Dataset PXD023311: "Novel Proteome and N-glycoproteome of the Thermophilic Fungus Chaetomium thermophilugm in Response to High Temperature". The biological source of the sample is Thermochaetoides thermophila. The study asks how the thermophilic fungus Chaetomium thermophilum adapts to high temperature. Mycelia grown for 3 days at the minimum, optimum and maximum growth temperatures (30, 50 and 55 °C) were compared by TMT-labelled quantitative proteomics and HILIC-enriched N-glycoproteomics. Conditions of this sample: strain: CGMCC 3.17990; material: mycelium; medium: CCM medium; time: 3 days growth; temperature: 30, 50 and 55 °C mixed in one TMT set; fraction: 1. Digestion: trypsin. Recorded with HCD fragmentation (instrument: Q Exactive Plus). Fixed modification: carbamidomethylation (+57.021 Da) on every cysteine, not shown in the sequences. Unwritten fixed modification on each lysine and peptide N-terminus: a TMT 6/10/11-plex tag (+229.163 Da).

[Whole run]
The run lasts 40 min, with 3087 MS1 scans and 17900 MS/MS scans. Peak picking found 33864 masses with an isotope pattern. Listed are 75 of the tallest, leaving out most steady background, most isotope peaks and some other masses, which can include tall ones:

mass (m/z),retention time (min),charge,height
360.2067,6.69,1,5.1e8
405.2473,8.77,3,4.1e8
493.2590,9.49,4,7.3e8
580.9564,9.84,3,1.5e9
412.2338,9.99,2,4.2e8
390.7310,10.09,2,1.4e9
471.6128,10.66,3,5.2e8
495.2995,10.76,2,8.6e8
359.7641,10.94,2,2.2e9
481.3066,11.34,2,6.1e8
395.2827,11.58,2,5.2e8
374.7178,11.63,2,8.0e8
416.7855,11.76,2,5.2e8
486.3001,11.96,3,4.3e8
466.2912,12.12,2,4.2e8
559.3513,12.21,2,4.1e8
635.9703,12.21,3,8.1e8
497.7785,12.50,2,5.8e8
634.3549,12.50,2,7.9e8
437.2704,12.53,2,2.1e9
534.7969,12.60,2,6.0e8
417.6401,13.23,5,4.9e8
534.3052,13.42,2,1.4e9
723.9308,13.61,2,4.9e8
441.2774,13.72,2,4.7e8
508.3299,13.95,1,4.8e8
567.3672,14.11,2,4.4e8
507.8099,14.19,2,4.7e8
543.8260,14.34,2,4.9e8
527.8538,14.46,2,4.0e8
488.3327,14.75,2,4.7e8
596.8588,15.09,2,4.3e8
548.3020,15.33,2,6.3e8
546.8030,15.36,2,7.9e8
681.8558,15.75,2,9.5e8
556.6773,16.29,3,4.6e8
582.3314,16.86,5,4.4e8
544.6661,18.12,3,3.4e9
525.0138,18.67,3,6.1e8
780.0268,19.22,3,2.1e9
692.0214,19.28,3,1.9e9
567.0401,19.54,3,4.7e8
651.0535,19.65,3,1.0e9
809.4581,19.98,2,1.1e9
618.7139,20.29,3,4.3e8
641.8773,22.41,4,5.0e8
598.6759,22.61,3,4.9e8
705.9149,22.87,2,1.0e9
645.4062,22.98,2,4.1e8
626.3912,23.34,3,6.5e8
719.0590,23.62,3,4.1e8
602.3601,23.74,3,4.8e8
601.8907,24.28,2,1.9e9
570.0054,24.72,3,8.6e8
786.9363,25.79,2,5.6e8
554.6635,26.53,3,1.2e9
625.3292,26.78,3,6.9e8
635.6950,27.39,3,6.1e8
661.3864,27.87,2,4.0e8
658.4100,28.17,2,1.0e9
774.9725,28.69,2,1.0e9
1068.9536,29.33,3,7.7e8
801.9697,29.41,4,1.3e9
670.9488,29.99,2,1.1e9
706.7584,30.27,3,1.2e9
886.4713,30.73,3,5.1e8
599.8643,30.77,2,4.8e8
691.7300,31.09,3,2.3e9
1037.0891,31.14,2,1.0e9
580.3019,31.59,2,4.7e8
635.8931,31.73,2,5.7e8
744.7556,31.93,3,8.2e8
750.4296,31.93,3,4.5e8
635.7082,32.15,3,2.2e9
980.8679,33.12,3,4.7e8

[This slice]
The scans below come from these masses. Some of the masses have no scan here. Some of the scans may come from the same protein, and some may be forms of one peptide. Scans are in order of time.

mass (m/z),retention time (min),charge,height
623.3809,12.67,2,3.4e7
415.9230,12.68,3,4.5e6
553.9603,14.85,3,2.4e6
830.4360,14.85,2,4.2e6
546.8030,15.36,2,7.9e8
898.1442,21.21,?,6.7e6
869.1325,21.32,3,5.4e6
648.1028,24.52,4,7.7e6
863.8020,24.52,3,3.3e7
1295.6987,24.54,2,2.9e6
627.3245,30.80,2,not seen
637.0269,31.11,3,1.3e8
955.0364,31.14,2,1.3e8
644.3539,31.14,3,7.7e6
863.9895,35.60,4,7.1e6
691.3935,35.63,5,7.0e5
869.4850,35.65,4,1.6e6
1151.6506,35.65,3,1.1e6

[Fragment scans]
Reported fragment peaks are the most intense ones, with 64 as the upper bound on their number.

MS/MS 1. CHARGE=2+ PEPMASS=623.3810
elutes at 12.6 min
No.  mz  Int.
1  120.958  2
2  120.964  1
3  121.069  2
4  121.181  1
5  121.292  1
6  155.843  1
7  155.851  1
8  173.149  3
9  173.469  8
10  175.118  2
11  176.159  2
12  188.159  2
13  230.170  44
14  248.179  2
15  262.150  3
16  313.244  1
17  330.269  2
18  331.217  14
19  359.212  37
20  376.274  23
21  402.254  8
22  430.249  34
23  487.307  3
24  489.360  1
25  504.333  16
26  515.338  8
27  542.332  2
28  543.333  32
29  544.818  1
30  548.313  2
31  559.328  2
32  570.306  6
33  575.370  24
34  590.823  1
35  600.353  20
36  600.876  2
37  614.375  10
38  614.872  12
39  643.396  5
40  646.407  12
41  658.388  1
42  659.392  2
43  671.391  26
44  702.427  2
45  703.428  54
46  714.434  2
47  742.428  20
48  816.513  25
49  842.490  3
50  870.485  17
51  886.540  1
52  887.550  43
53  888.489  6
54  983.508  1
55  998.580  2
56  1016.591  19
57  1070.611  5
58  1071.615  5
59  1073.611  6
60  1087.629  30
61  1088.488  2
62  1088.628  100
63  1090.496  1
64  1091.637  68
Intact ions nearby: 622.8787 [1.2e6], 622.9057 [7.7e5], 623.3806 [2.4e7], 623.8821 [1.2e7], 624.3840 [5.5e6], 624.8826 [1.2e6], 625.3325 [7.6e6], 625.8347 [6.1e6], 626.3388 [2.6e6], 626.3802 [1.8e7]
Candidate: EALGAAQK
Confidence: very strong, 99%
Also possible: none
From: Tubulin-specific chaperone A (CTHT_0054210, G0SBN5, Chaetomium thermophilum)
Assigned peaks: 703.43 is y5, 230.17 is tag ion, 887.55 is y7, 359.21 is b1, 430.25 is b2, 543.33 is b3, 671.39 is b5, 816.51 is y6, 575.37 is y3, 376.27 is y1, 600.35 is b4, 742.43 is b6, 870.49 is b7, 504.33 is y2, 331.22 is a1, 646.41 is y4, 614.87 is precursor-NH3 2+, 614.38 is precursor-H2O 2+, 402.25 is a2, 515.34 is a3, 643.40 is a5, 842.49 is a7, 487.31 is y2-NH3, 714.43 is a6

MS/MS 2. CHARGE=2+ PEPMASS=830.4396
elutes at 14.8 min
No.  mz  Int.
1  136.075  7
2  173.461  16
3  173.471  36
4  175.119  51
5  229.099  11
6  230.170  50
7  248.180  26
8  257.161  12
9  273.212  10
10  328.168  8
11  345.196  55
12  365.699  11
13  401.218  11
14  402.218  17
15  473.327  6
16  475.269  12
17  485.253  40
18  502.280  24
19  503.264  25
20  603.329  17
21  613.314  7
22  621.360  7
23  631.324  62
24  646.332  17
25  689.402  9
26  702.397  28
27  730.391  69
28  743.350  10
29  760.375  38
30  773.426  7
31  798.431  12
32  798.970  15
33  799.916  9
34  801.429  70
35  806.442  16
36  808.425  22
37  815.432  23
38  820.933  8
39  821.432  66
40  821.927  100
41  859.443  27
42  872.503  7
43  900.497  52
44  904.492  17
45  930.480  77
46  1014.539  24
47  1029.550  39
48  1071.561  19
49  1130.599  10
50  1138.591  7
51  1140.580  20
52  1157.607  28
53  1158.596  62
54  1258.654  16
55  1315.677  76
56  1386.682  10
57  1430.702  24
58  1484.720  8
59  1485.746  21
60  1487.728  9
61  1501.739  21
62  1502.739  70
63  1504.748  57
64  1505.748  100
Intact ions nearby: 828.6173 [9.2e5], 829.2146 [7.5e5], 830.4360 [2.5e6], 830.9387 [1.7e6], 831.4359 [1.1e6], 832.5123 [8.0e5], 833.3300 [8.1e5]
Candidate: DGTQVAVNGSPMVR
Confidence: very strong, 99%
Also possible: none
From: Thioredoxin domain-containing protein (CTHT_0072080, G0SFT6, Chaetomium thermophilum)
Assigned peaks: 821.93 is precursor-NH3 2+, 930.48 is y9, 1315.68 is y13, 801.43 is b6, 730.39 is b5, 821.43 is precursor-H2O 2+, 631.32 is b4, 1158.60 is b10, 345.20 is b1, 900.50 is b7, 175.12 is y1, 230.17 is tag ion, 485.25 is b3-H2O, 1029.55 is y10, 760.38 is y7, 1157.61 is y11, 702.40 is a5, 859.44 is y8, 503.26 is b3, 502.28 is y4, 1014.54 is b8, 1485.75 is b13, 1140.58 is b10-H2O, 1071.56 is b9, 646.33 is y6, 603.33 is a4, 402.22 is b2, 1258.65 is y12, 475.27 is a3, 257.16 is y2-NH3, 229.10 is internal PM, 743.35 is y7-NH3, 1386.68 is b12, 1130.60 is a10, 328.17 is internal PMV, 872.50 is a7, 613.31 is b4-H2O

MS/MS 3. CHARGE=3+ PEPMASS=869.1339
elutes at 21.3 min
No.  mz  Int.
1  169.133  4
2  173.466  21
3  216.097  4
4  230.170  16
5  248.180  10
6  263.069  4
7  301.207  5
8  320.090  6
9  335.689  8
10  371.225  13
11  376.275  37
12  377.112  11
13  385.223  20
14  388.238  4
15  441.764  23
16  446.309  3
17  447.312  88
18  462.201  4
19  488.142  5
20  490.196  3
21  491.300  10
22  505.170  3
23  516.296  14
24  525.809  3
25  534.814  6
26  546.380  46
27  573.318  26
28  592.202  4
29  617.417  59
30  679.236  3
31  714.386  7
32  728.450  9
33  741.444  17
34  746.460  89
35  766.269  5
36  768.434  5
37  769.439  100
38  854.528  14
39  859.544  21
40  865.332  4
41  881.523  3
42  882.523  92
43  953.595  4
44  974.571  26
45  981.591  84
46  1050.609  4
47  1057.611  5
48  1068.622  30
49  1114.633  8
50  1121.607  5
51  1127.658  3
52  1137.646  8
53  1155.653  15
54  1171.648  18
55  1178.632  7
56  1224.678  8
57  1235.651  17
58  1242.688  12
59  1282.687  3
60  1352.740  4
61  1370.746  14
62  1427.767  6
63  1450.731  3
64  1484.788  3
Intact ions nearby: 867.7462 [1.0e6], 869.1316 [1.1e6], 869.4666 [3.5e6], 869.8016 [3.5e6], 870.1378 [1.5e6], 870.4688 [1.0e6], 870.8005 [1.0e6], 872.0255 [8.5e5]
Candidate: ASQGPVIVSSSQGGM(+15.99)DIEAVAK
Confidence: very strong, 99%
Also possible: none
From: Succinate--CoA ligase [ADP-forming] subunit beta, mitochondrial (CTHT_0005390, G0RY46, Chaetomium thermophilum)
Assigned peaks: 769.44 is b6, 882.52 is b7, 746.46 is y5, 447.31 is y2, 981.59 is b8, 617.42 is y4, 546.38 is y3, 376.28 is y1, 1068.62 is b9, 573.32 is b4, 974.57 is y7, 859.54 is y6, 1171.65 is y10-CH4SO, 1235.65 is y10, 741.44 is a6, 230.17 is tag ion, 1155.65 is b10, 1370.75 is b12, 516.30 is b3, 854.53 is a7, 1242.69 is b11, 377.11 is internal GGM(+15.99)D, 728.45 is y5-H2O, 1137.65 is b10-H2O, 1224.68 is b11-H2O, 1114.63 is y9-CH4SO, 1178.63 is y9, 1427.77 is b13, 320.09 is internal GM(+15.99)D, 1057.61 is y8-CH4SO, 301.21 is b1, 1121.61 is y8, 388.24 is b2, 1352.74 is b12-H2O, 216.10 is internal SQ, 953.60 is a8, 263.07 is internal M(+15.99)D, 1050.61 is b9-H2O, 1484.79 is b14, 1127.66 is a10, 1450.73 is y12

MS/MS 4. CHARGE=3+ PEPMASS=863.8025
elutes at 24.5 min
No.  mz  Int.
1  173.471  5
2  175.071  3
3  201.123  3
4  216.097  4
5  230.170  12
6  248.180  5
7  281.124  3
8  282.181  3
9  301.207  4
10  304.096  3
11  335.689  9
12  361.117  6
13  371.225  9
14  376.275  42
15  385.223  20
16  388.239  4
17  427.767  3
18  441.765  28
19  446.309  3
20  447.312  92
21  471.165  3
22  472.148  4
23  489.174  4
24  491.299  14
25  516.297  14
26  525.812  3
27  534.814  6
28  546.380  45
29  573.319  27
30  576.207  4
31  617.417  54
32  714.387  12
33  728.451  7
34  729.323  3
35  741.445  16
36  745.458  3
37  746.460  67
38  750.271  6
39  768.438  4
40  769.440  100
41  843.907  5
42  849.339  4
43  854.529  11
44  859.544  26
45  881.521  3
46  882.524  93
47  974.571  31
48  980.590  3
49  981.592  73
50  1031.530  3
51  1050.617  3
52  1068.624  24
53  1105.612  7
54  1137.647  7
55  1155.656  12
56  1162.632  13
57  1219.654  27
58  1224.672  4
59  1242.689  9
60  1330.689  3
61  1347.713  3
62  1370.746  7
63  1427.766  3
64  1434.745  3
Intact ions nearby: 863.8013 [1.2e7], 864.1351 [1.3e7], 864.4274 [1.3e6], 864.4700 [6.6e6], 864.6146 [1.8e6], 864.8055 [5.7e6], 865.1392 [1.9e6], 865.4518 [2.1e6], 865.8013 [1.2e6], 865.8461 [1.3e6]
Against scan 3, this peptide measures about 15.99 Da lighter. The peaks in common include scan 3's b13, y1, y2, y3, y4, y5, y6 and y7. Moved by the same mass: scan 3's y8 to 1105.61, y9 to 1162.63, y10 to 1219.65, y12 to 1434.75.
Candidate: ASQGPVIVSSSQGGMDIEAVAK
Confidence: very strong, 99%
Also possible: none
From: Succinate--CoA ligase [ADP-forming] subunit beta, mitochondrial (CTHT_0005390, G0RY46, Chaetomium thermophilum)
Assigned peaks: 769.44 is b6, 882.52 is b7, 447.31 is y2, 981.59 is b8, 746.46 is y5, 617.42 is y4, 546.38 is y3, 376.28 is y1, 974.57 is y7, 1219.65 is y10, 573.32 is b4, 859.54 is y6, 1068.62 is b9, 741.45 is a6, 516.30 is b3, 1162.63 is y9, 230.17 is tag ion, 1155.66 is b10, 854.53 is a7, 1242.69 is b11, 1370.75 is b12, 728.45 is y5-H2O, 1105.61 is y8, 1137.65 is b10-H2O, 361.12 is internal GGMD, 1224.67 is b11-H2O, 301.21 is b1, 388.24 is b2, 216.10 is internal SQ, 1050.62 is b9-H2O, 1330.69 is y11-NH3, 1347.71 is y11, 1434.75 is y12, 1427.77 is b13, 175.07 is internal SS, 304.10 is internal GMD

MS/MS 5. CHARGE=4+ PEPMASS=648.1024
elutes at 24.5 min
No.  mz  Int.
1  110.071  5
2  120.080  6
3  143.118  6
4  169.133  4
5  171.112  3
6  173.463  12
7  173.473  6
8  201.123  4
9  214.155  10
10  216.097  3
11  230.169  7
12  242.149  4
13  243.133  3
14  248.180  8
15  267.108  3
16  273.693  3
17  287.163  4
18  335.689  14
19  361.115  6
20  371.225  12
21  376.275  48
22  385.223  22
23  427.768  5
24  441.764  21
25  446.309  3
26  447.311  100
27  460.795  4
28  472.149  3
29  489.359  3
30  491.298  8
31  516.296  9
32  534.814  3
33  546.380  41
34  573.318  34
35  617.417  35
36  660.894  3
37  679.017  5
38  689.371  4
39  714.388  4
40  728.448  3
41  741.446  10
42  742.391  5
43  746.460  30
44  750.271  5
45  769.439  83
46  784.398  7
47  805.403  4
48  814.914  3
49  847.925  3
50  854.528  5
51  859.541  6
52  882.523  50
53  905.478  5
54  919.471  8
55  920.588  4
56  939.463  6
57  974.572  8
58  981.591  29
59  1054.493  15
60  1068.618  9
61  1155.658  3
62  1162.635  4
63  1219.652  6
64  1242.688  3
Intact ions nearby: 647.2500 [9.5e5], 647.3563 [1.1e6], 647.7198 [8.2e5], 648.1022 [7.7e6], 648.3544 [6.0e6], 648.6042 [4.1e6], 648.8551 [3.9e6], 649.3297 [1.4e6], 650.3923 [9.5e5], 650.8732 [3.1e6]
Same neutral mass as scan 4, in a different charge state and at about the same time. The peaks in common include that scan's y2, y3, y4, y5, y6, y7, y9 and y10.
Candidate: ASQGPVIVSSSQGGMDIEAVAK
Confidence: very strong, 99%
Also possible: none
From: Succinate--CoA ligase [ADP-forming] subunit beta, mitochondrial (CTHT_0005390, G0RY46, Chaetomium thermophilum)
Assigned peaks: 447.31 is y2, 769.44 is b6, 882.52 is b7, 376.28 is y1, 546.38 is y3, 617.42 is y4, 573.32 is b4, 746.46 is y5, 981.59 is b8, 741.45 is a6, 516.30 is b3, 1068.62 is b9, 974.57 is y7, 230.17 is tag ion, 859.54 is y6, 143.12 is internal AV-CO, 361.12 is internal GGMD, 1219.65 is y10, 854.53 is a7, 1162.64 is y9, 242.15 is internal AVA, 171.11 is internal AV, 243.13 is internal IE, 273.69 is y3 2+, 728.45 is y5-H2O, 1155.66 is b10, 1242.69 is b11, 216.10 is internal SQ

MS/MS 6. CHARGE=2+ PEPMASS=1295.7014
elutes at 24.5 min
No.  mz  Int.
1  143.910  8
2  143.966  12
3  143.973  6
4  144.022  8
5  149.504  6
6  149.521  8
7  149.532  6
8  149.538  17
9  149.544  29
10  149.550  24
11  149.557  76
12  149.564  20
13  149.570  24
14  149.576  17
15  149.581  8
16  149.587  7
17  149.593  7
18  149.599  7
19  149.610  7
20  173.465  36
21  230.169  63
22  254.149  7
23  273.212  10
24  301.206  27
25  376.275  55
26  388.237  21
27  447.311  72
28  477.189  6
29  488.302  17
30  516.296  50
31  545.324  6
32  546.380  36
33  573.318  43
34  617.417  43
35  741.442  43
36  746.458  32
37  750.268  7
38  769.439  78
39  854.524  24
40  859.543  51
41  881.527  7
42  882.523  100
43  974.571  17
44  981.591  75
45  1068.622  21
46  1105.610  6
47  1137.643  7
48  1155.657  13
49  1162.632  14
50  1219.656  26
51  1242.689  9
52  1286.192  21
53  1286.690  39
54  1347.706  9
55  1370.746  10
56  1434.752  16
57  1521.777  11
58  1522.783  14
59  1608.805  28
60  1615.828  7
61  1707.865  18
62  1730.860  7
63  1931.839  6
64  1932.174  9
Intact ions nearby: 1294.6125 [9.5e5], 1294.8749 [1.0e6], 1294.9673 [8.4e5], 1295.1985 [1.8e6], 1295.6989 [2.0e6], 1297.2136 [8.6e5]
Candidate: ASQGPVIVSSSQGGMDIEAVAK selected as M+1
Confidence: very strong, 99%
Also possible: none
From: Succinate--CoA ligase [ADP-forming] subunit beta, mitochondrial (CTHT_0005390, G0RY46, Chaetomium thermophilum)
Assigned peaks: 882.52 is b7, 769.44 is b6, 981.59 is b8, 447.31 is y2, 230.17 is tag ion, 376.28 is y1, 859.54 is y6, 516.30 is b3, 573.32 is b4, 617.42 is y4, 741.44 is a6, 1286.69 is precursor-NH3 2+, 546.38 is y3, 746.46 is y5, 1608.81 is y14, 301.21 is b1, 1219.66 is y10, 854.52 is a7, 388.24 is b2, 1068.62 is b9, 1286.19 is precursor-H2O 2+, 1707.87 is y15, 974.57 is y7, 488.30 is a3, 1434.75 is y12, 1522.78 is y13 iso1, 1162.63 is y9, 1155.66 is b10, 1521.78 is y13, 273.21 is a1, 1370.75 is b12, 1242.69 is b11, 1347.71 is y11, 1730.86 is b16, 1137.64 is b10-H2O, 254.15 is internal GPV, 1615.83 is b15, 545.32 is a4, 1105.61 is y8

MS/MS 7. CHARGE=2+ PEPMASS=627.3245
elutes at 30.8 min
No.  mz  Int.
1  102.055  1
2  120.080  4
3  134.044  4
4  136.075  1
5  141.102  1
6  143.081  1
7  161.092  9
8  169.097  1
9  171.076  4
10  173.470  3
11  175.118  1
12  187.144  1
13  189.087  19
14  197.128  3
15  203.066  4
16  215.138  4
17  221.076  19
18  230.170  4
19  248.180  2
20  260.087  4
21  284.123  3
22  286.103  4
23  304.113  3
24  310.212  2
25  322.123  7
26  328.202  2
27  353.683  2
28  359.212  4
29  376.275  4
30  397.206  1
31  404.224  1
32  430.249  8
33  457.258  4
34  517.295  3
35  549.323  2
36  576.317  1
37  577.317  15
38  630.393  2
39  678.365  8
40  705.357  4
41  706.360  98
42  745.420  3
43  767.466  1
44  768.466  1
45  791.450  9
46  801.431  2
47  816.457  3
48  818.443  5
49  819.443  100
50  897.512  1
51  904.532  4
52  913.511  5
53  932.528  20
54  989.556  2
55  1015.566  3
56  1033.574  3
Candidate: EAFELITSD
Confidence: very strong, 99%
Also possible: none
From: Succinate--CoA ligase [ADP-forming] subunit beta, mitochondrial (CTHT_0005390, G0RY46, Chaetomium thermophilum)
Assigned peaks: 819.44 is b5, 706.36 is b4, 932.53 is b6, 221.08 is y2, 189.09 is internal TS, 577.32 is b3, 791.45 is a5, 161.09 is internal TS-CO, 430.25 is b2, 678.37 is a4, 322.12 is y3, 215.14 is internal IT, 230.17 is tag ion, 359.21 is b1, 904.53 is a6, 120.08 is Imm-F, 134.04 is y1, 203.07 is y2-H2O, 171.08 is internal TS-H2O, 1033.57 is b7, 1015.57 is b7-H2O, 197.13 is internal IT-H2O, 304.11 is y3-H2O, 801.43 is b5-H2O, 549.32 is a3, 102.06 is Imm-E, 187.14 is internal IT-CO

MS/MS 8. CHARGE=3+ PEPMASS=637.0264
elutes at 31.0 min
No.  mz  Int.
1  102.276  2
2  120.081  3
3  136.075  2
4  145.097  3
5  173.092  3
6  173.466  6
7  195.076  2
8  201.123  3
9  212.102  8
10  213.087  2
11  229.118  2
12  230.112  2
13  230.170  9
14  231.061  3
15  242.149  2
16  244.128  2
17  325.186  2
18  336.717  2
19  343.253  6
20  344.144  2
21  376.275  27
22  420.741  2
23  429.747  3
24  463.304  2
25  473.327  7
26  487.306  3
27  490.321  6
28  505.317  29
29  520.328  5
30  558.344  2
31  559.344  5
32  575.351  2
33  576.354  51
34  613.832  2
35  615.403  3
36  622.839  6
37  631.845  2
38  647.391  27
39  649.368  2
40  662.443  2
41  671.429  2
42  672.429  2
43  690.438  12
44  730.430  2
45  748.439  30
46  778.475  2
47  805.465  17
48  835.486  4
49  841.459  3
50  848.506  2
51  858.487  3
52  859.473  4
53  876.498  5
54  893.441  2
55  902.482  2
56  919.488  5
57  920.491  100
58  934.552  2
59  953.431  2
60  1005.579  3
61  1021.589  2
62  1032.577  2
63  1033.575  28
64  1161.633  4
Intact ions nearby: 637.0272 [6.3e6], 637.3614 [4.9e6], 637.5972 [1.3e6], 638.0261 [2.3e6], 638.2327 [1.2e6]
Candidate: IFSIDDLQTAAEK
Confidence: very strong, 99%
Also possible: none
From: Succinate--CoA ligase [ADP-forming] subunit beta, mitochondrial (CTHT_0005390, G0RY46, Chaetomium thermophilum)
Assigned peaks: 920.49 is b6, 576.35 is y3, 748.44 is y5, 505.32 is y2, 1033.58 is b7, 647.39 is y4, 376.28 is y1, 805.47 is b5, 690.44 is b4, 230.17 is tag ion, 212.10 is internal QT-H2O, 490.32 is b2, 343.25 is b1, 559.34 is b3-H2O, 876.50 is y6, 1161.63 is b8, 859.47 is y6-NH3, 231.06 is internal DD, 173.09 is internal TA, 120.08 is Imm-F, 201.12 is internal SI, 487.31 is y2-H2O, 858.49 is y6-H2O, 1005.58 is a7, 145.10 is internal TA-CO, 429.75 is y6-H2O 2+, 672.43 is b4-H2O, 902.48 is b6-H2O, 730.43 is y5-H2O, 244.13 is internal TAA, 344.14 is internal IDD, 229.12 is internal ID, 242.15 is internal LQ, 558.34 is y3-H2O, 230.11 is internal QT, 662.44 is a4

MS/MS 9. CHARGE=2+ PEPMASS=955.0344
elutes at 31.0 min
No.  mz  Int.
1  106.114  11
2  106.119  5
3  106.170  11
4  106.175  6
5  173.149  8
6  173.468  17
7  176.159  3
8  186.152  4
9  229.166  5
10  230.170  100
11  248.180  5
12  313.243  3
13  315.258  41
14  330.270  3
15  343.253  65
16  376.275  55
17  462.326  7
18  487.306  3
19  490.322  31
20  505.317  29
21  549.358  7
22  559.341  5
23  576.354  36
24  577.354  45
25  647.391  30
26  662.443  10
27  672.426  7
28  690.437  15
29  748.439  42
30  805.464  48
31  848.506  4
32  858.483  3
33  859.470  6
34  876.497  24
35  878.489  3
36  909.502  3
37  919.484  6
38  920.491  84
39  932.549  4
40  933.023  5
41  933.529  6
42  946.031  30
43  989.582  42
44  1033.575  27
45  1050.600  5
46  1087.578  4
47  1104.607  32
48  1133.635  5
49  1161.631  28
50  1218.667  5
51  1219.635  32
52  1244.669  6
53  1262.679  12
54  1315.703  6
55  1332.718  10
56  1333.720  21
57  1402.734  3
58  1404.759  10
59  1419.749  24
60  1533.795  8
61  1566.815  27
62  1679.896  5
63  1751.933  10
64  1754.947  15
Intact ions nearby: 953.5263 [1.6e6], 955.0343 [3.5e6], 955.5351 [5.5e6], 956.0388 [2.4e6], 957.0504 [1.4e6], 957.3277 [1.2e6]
The same neutral mass as scan 8, at another charge and at about the same time. The peaks in common include scan 8's b7, b8, y1, y2, y3, y4, y5 and y6.
Candidate: IFSIDDLQTAAEK
Confidence: very strong, 99%
Also possible: none
From: Succinate--CoA ligase [ADP-forming] subunit beta, mitochondrial (CTHT_0005390, G0RY46, Chaetomium thermophilum)
Assigned peaks: 230.17 is tag ion, 920.49 is b6, 343.25 is b1, 376.28 is y1, 805.46 is b5, 577.35 is b3, 748.44 is y5, 989.58 is y7, 315.26 is a1, 576.35 is y3, 1104.61 is y8, 1219.64 is y9, 490.32 is b2, 946.03 is precursor-H2O 2+, 647.39 is y4, 505.32 is y2, 1161.63 is b8, 1566.82 is y12, 1033.58 is b7, 876.50 is y6, 1419.75 is y11, 1333.72 is b10, 690.44 is b4, 1262.68 is b9, 1332.72 is y10, 662.44 is a4, 1404.76 is b11, 1533.80 is b12, 672.43 is b4-H2O, 462.33 is a2, 549.36 is a3, 859.47 is y6-NH3, 1244.67 is b9-H2O, 1315.70 is b10-H2O, 559.34 is b3-H2O, 1133.64 is a8, 1087.58 is y8-NH3, 1402.73 is y11-NH3, 487.31 is y2-H2O, 858.48 is y6-H2O

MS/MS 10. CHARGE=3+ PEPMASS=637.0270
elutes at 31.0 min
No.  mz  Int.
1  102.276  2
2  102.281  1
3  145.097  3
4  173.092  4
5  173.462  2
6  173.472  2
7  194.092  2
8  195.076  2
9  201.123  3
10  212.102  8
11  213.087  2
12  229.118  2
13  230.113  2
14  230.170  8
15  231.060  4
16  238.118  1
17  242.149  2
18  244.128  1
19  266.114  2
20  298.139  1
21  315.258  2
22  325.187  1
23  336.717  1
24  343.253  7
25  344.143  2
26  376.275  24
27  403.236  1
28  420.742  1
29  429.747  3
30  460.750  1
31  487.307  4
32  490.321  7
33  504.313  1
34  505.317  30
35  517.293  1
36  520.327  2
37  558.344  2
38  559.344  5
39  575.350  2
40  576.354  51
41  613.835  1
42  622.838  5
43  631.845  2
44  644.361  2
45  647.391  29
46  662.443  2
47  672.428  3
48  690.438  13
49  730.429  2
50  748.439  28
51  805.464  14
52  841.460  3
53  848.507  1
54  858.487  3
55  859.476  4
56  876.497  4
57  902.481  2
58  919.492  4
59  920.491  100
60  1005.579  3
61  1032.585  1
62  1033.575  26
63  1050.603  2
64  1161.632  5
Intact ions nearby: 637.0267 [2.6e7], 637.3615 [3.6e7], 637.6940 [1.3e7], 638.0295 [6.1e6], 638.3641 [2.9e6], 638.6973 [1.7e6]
Same precursor as scan 8 and at about the same time. Recurring here: that scan's b7, b8, y1, y2, y3, y4, y5 and y6.
Candidate: IFSIDDLQTAAEK
Confidence: very strong, 99%
Also possible: none
From: Succinate--CoA ligase [ADP-forming] subunit beta, mitochondrial (CTHT_0005390, G0RY46, Chaetomium thermophilum)
Assigned peaks: 920.49 is b6, 576.35 is y3, 505.32 is y2, 647.39 is y4, 748.44 is y5, 1033.58 is b7, 376.28 is y1, 805.46 is b5, 690.44 is b4, 230.17 is tag ion, 212.10 is internal QT-H2O, 490.32 is b2, 343.25 is b1, 559.34 is b3-H2O, 1161.63 is b8, 876.50 is y6, 859.48 is y6-NH3, 173.09 is internal TA, 487.31 is y2-H2O, 231.06 is internal DD, 145.10 is internal TA-CO, 858.49 is y6-H2O, 429.75 is y6-H2O 2+, 201.12 is internal SI, 672.43 is b4-H2O, 1005.58 is a7, 230.11 is internal QT, 344.14 is internal IDD, 902.48 is b6-H2O, 242.15 is internal LQ, 662.44 is a4, 229.12 is internal ID, 315.26 is a1, 558.34 is y3-H2O, 730.43 is y5-H2O, 244.13 is internal TAA

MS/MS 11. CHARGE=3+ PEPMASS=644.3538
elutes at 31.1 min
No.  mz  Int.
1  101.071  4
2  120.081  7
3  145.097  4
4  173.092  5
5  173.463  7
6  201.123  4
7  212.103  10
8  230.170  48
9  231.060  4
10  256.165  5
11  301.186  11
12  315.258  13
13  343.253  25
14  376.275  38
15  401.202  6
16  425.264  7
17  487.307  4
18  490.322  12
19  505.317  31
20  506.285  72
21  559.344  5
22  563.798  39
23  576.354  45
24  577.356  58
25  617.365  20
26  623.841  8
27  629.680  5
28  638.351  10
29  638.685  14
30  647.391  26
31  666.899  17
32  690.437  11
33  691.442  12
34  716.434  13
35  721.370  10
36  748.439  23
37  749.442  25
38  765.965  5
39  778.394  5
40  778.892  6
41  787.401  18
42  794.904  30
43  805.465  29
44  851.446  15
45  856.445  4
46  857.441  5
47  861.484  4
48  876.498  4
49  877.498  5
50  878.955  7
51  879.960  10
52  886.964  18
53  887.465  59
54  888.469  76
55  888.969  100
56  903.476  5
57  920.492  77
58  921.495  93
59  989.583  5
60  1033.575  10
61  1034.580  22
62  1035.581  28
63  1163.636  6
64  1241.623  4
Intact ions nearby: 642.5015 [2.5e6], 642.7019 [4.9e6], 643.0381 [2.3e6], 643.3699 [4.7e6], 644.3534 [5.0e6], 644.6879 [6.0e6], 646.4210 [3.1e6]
Relative to scan 10, this peptide measures about 21.98 Da heavier. Recurring here: that scan's b4, b5, y1, y2, y3, y4, y5 and y6.
Candidate: IFSIDDLQTAAEK + a sodium ion in place of a proton (+21.982 Da) (site open)
Confidence: strong, 90%
Also possible: none
From: Succinate--CoA ligase [ADP-forming] subunit beta, mitochondrial (CTHT_0005390, G0RY46, Chaetomium thermophilum)
Assigned peaks: 577.36 is b3, 230.17 is tag ion, 576.35 is y3, 563.80 is y8 2+, 376.28 is y1, 505.32 is y2, 794.90 is y12 2+, 805.47 is b5, 647.39 is y4, 343.25 is b1, 748.44 is y5, 638.69 is precursor-NH3 3+, 315.26 is a1, 490.32 is b2, 690.44 is b4, 638.35 is precursor-H2O 3+, 721.37 is y11 2+, 120.08 is Imm-F, 559.34 is b3-H2O, 989.58 is y7, 487.31 is y2-H2O, 876.50 is y6, 101.07 is Imm-Q, 1241.62 is y9

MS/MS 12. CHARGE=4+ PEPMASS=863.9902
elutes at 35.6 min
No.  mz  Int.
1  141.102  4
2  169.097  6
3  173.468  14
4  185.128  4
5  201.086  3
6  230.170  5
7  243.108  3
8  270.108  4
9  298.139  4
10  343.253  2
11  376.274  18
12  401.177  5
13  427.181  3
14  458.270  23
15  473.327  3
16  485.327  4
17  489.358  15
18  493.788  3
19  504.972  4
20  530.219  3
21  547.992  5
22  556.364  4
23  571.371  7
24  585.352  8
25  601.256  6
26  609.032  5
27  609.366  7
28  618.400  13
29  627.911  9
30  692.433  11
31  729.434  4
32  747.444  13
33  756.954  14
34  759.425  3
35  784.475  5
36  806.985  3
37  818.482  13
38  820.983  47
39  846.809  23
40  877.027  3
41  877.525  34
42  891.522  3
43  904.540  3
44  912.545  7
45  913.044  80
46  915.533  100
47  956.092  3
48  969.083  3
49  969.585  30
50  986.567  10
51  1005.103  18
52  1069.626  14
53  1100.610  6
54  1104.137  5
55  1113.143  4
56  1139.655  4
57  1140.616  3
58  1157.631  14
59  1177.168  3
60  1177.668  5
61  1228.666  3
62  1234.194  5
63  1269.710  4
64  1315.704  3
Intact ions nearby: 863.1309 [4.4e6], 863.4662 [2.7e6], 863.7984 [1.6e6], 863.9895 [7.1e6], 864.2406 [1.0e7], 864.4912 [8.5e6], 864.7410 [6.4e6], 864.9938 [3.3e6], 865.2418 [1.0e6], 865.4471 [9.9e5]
Candidate: IAAAIDKLEEQIAIAESAGNAPAEELK
Confidence: very strong, 99%
Also possible: none
From: Tubulin-specific chaperone A (CTHT_0054210, G0SBN5, Chaetomium thermophilum)
Assigned peaks: 915.53 is y6, 913.04 is b13 2+, 820.98 is b11 2+, 877.53 is b12 2+, 969.59 is b14 2+, 458.27 is y6 2+, 1005.10 is b15 2+, 376.27 is y1, 489.36 is y2, 1069.63 is b16 2+, 1157.63 is y9, 756.95 is b10 2+, 818.48 is y5, 747.44 is y4, 618.40 is y3, 692.43 is b9 2+, 986.57 is y7, 627.91 is b8 2+, 571.37 is b7 2+, 1100.61 is y8, 169.10 is internal AP, 1234.19 is b20 2+, 230.17 is tag ion, 784.48 is b6, 1177.67 is b19 2+ iso1, 1104.14 is b17-H2O 2+, 1113.14 is b17 2+, 298.14 is internal PAE, 185.13 is internal AI, 1269.71 is b21 2+, 141.10 is internal AP-CO, 1139.66 is b18-H2O 2+, 729.43 is y4-H2O, 556.36 is b4, 485.33 is b3, 1140.62 is y9-NH3, 243.11 is internal AGN, 1228.67 is y10, 201.09 is internal AE, 427.18 is internal PAEE, 493.79 is y7 2+, 1177.17 is b19 2+, 1315.70 is y11, 343.25 is b1

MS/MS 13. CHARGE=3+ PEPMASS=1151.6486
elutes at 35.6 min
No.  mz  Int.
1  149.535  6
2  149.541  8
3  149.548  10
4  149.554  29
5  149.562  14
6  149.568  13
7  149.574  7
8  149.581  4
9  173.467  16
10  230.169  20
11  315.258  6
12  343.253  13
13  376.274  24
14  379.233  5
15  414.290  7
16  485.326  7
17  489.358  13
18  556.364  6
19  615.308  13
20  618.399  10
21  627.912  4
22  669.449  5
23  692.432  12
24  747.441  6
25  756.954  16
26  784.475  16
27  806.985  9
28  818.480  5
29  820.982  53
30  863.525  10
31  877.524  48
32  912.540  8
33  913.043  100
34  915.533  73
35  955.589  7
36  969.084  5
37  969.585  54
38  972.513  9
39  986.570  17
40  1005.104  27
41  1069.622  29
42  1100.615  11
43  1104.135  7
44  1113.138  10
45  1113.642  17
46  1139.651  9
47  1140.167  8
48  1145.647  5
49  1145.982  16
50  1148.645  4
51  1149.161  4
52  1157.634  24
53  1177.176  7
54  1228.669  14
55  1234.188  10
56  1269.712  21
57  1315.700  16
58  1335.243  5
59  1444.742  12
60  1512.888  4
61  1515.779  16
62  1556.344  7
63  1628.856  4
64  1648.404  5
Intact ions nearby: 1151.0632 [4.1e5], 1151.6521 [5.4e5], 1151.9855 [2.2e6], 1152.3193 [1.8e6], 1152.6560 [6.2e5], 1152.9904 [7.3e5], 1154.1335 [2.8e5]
The same neutral mass as scan 12, in a different charge state and at about the same time. The peaks in common include that scan's y4, y5, y6, y7, y8, y9, y10 and y11.
Candidate: IAAAIDKLEEQIAIAESAGNAPAEELK
Confidence: very strong, 99%
Also possible: none
From: Tubulin-specific chaperone A (CTHT_0054210, G0SBN5, Chaetomium thermophilum)
Assigned peaks: 913.04 is b13 2+, 915.53 is y6, 969.59 is b14 2+, 820.98 is b11 2+, 877.52 is b12 2+, 1069.62 is b16 2+, 1005.10 is b15 2+, 1157.63 is y9, 376.27 is y1, 1269.71 is b21 2+, 230.17 is tag ion, 986.57 is y7, 1113.64 is b17 2+ iso1, 1515.78 is y13, 784.48 is b6, 756.95 is b10 2+, 1145.98 is precursor-NH3 3+, 1315.70 is y11, 1228.67 is y10, 343.25 is b1, 489.36 is y2, 1444.74 is y12, 692.43 is b9 2+, 1100.62 is y8, 1113.14 is b17 2+, 1234.19 is b20 2+, 618.40 is y3, 1139.65 is b18-H2O 2+, 485.33 is b3, 1104.14 is b17-H2O 2+, 1177.18 is b19 2+, 414.29 is b2, 747.44 is y4, 556.36 is b4, 315.26 is a1, 1335.24 is y21 2+, 818.48 is y5, 669.45 is b5, 1145.65 is precursor-H2O 3+, 1512.89 is b10, 1628.86 is y14, 627.91 is b8 2+

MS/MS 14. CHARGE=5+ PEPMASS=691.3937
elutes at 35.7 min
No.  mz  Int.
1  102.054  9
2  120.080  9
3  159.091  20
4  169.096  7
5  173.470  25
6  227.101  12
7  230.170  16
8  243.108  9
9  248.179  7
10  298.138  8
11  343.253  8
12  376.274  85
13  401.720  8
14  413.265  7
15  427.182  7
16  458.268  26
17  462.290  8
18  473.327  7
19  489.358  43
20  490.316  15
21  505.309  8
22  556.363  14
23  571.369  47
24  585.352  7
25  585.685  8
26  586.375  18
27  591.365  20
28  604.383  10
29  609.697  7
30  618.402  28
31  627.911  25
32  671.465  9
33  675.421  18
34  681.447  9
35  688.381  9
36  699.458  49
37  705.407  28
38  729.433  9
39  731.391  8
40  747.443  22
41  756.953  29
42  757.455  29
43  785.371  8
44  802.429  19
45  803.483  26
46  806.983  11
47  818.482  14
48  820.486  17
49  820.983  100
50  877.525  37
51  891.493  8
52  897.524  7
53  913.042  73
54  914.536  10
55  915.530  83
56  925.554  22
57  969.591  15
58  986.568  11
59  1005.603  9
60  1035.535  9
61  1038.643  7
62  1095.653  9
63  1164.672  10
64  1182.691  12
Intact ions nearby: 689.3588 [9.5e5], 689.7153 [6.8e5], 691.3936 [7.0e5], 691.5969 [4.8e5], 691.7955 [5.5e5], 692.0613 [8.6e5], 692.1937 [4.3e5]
Same neutral mass as scan 12, in a different charge state and at about the same time. Shared peaks include that scan's y1, y2, y3, y4, y5, y6, y6 2+ and y7.
Candidate: IAAAIDKLEEQIAIAESAGNAPAEELK
Confidence: very strong, 99%
Also possible: none
From: Tubulin-specific chaperone A (CTHT_0054210, G0SBN5, Chaetomium thermophilum)
Assigned peaks: 820.98 is b11 2+, 376.27 is y1, 915.53 is y6, 913.04 is b13 2+, 571.37 is b7 2+, 489.36 is y2, 877.53 is b12 2+, 757.46 is b10 2+ iso1, 756.95 is b10 2+, 618.40 is y3, 458.27 is y6 2+, 627.91 is b8 2+, 747.44 is y4, 230.17 is tag ion, 969.59 is b14 2+, 818.48 is y5, 556.36 is b4, 986.57 is y7, 243.11 is internal AGN, 729.43 is y4-H2O, 102.05 is Imm-E, 298.14 is internal PAE, 343.25 is b1, 897.52 is y6-H2O, 427.18 is internal PAEE, 169.10 is internal AP
Probably mixed in: LVGSIPELGSWNTNK, charge 3, m/z 691.73; its peaks: 490.32 is y2, 586.38 is b4, 591.37 is y3, 699.46 is b5, 705.41 is y4, 925.55 is b7, 1035.54 is y7, 1095.65 is b9, 1182.69 is b10

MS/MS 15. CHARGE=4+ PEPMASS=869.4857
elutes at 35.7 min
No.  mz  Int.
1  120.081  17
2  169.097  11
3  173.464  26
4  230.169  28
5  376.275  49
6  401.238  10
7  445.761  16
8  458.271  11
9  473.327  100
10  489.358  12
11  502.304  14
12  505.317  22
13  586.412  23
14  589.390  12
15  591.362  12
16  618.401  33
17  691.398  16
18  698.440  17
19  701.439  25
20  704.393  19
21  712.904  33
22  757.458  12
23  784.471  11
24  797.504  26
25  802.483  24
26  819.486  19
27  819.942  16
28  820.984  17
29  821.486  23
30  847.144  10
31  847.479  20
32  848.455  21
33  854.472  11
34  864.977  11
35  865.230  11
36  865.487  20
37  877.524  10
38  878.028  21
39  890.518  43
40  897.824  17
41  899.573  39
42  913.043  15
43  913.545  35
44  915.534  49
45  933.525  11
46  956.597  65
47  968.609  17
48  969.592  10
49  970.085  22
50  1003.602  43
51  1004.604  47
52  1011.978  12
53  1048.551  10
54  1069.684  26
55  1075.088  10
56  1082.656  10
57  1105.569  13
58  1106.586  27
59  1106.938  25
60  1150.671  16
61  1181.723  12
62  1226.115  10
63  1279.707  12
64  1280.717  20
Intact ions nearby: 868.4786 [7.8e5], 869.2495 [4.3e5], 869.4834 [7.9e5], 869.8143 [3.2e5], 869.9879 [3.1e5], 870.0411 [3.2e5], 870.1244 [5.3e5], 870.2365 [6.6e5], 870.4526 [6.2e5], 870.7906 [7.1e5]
Candidate: IAAAIDKLEEQIAIAESAGNAPAEELK, carrying a sodium ion in place of a proton (+21.982 Da) at an undetermined site
Confidence: weak, 40%
Also possible: none
From: Tubulin-specific chaperone A (CTHT_0054210, G0SBN5, Chaetomium thermophilum), if the peptide is right
Assigned peaks: 376.28 is y1, 915.53 is y6, 618.40 is y3, 230.17 is tag ion, 821.49 is b11 2+ iso1, 970.09 is b14 2+ iso1, 865.49 is precursor-NH3 4+ iso1, 820.98 is b11 2+, 897.82 is y21 3+, 913.04 is b13 2+, 489.36 is y2, 458.27 is y6 2+, 864.98 is precursor-H2O 4+, 865.23 is precursor-NH3 4+, 784.47 is b6, 969.59 is b14 2+, 877.52 is b12 2+

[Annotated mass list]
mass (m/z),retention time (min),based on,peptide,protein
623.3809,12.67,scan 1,EALGAAQK,Tubulin-specific chaperone A (G0SBN5)
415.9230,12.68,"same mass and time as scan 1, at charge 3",EALGAAQK,Tubulin-specific chaperone A (G0SBN5)
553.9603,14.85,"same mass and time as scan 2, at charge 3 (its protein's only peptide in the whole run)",DGTQVAVNGSPMVR,Thioredoxin domain-containing protein (G0SFT6) (rests on one peptide)
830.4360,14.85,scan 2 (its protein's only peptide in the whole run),DGTQVAVNGSPMVR,Thioredoxin domain-containing protein (G0SFT6) (rests on one peptide)
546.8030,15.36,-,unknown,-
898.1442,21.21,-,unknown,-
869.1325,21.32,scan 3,ASQGPVIVSSSQGGM(+15.99)DIEAVAK,"Succinate--CoA ligase [ADP-forming] subunit beta, mitochondrial (G0RY46)"
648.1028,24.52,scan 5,ASQGPVIVSSSQGGMDIEAVAK,"Succinate--CoA ligase [ADP-forming] subunit beta, mitochondrial (G0RY46)"
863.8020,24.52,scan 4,ASQGPVIVSSSQGGMDIEAVAK,"Succinate--CoA ligase [ADP-forming] subunit beta, mitochondrial (G0RY46)"
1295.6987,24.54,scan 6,ASQGPVIVSSSQGGMDIEAVAK selected as M+1,"Succinate--CoA ligase [ADP-forming] subunit beta, mitochondrial (G0RY46)"
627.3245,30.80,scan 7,EAFELITSD,"Succinate--CoA ligase [ADP-forming] subunit beta, mitochondrial (G0RY46)"
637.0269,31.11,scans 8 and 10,IFSIDDLQTAAEK,"Succinate--CoA ligase [ADP-forming] subunit beta, mitochondrial (G0RY46)"
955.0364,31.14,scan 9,IFSIDDLQTAAEK,"Succinate--CoA ligase [ADP-forming] subunit beta, mitochondrial (G0RY46)"
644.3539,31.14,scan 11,IFSIDDLQTAAEK with a sodium ion in place of a proton (+21.982 Da); the site is not settled,"Succinate--CoA ligase [ADP-forming] subunit beta, mitochondrial (G0RY46)"
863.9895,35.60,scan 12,IAAAIDKLEEQIAIAESAGNAPAEELK,Tubulin-specific chaperone A (G0SBN5)
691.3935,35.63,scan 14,IAAAIDKLEEQIAIAESAGNAPAEELK,Tubulin-specific chaperone A (G0SBN5)
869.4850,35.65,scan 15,"IAAAIDKLEEQIAIAESAGNAPAEELK plus a sodium ion in place of a proton (+21.982 Da), site not determined (only a guess)","Tubulin-specific chaperone A (G0SBN5), if the peptide is right"
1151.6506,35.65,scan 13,IAAAIDKLEEQIAIAESAGNAPAEELK,Tubulin-specific chaperone A (G0SBN5)

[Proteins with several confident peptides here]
- Scans 1, 12, 13 and 14: 2 peptides of Tubulin-specific chaperone A (CTHT_0054210, G0SBN5, Chaetomium thermophilum). These scans cover residues 78-104 and 108-115 of its 137 residues. Scan 15 may belong here too.
- Scans 3, 4, 5, 6, 7, 8, 9, 10 and 11: 3 peptides of Succinate--CoA ligase [ADP-forming] subunit beta, mitochondrial (CTHT_0005390, G0RY46, Chaetomium thermophilum). These scans cover residues 603-624, 786-794 and 854-866 of its 890 residues.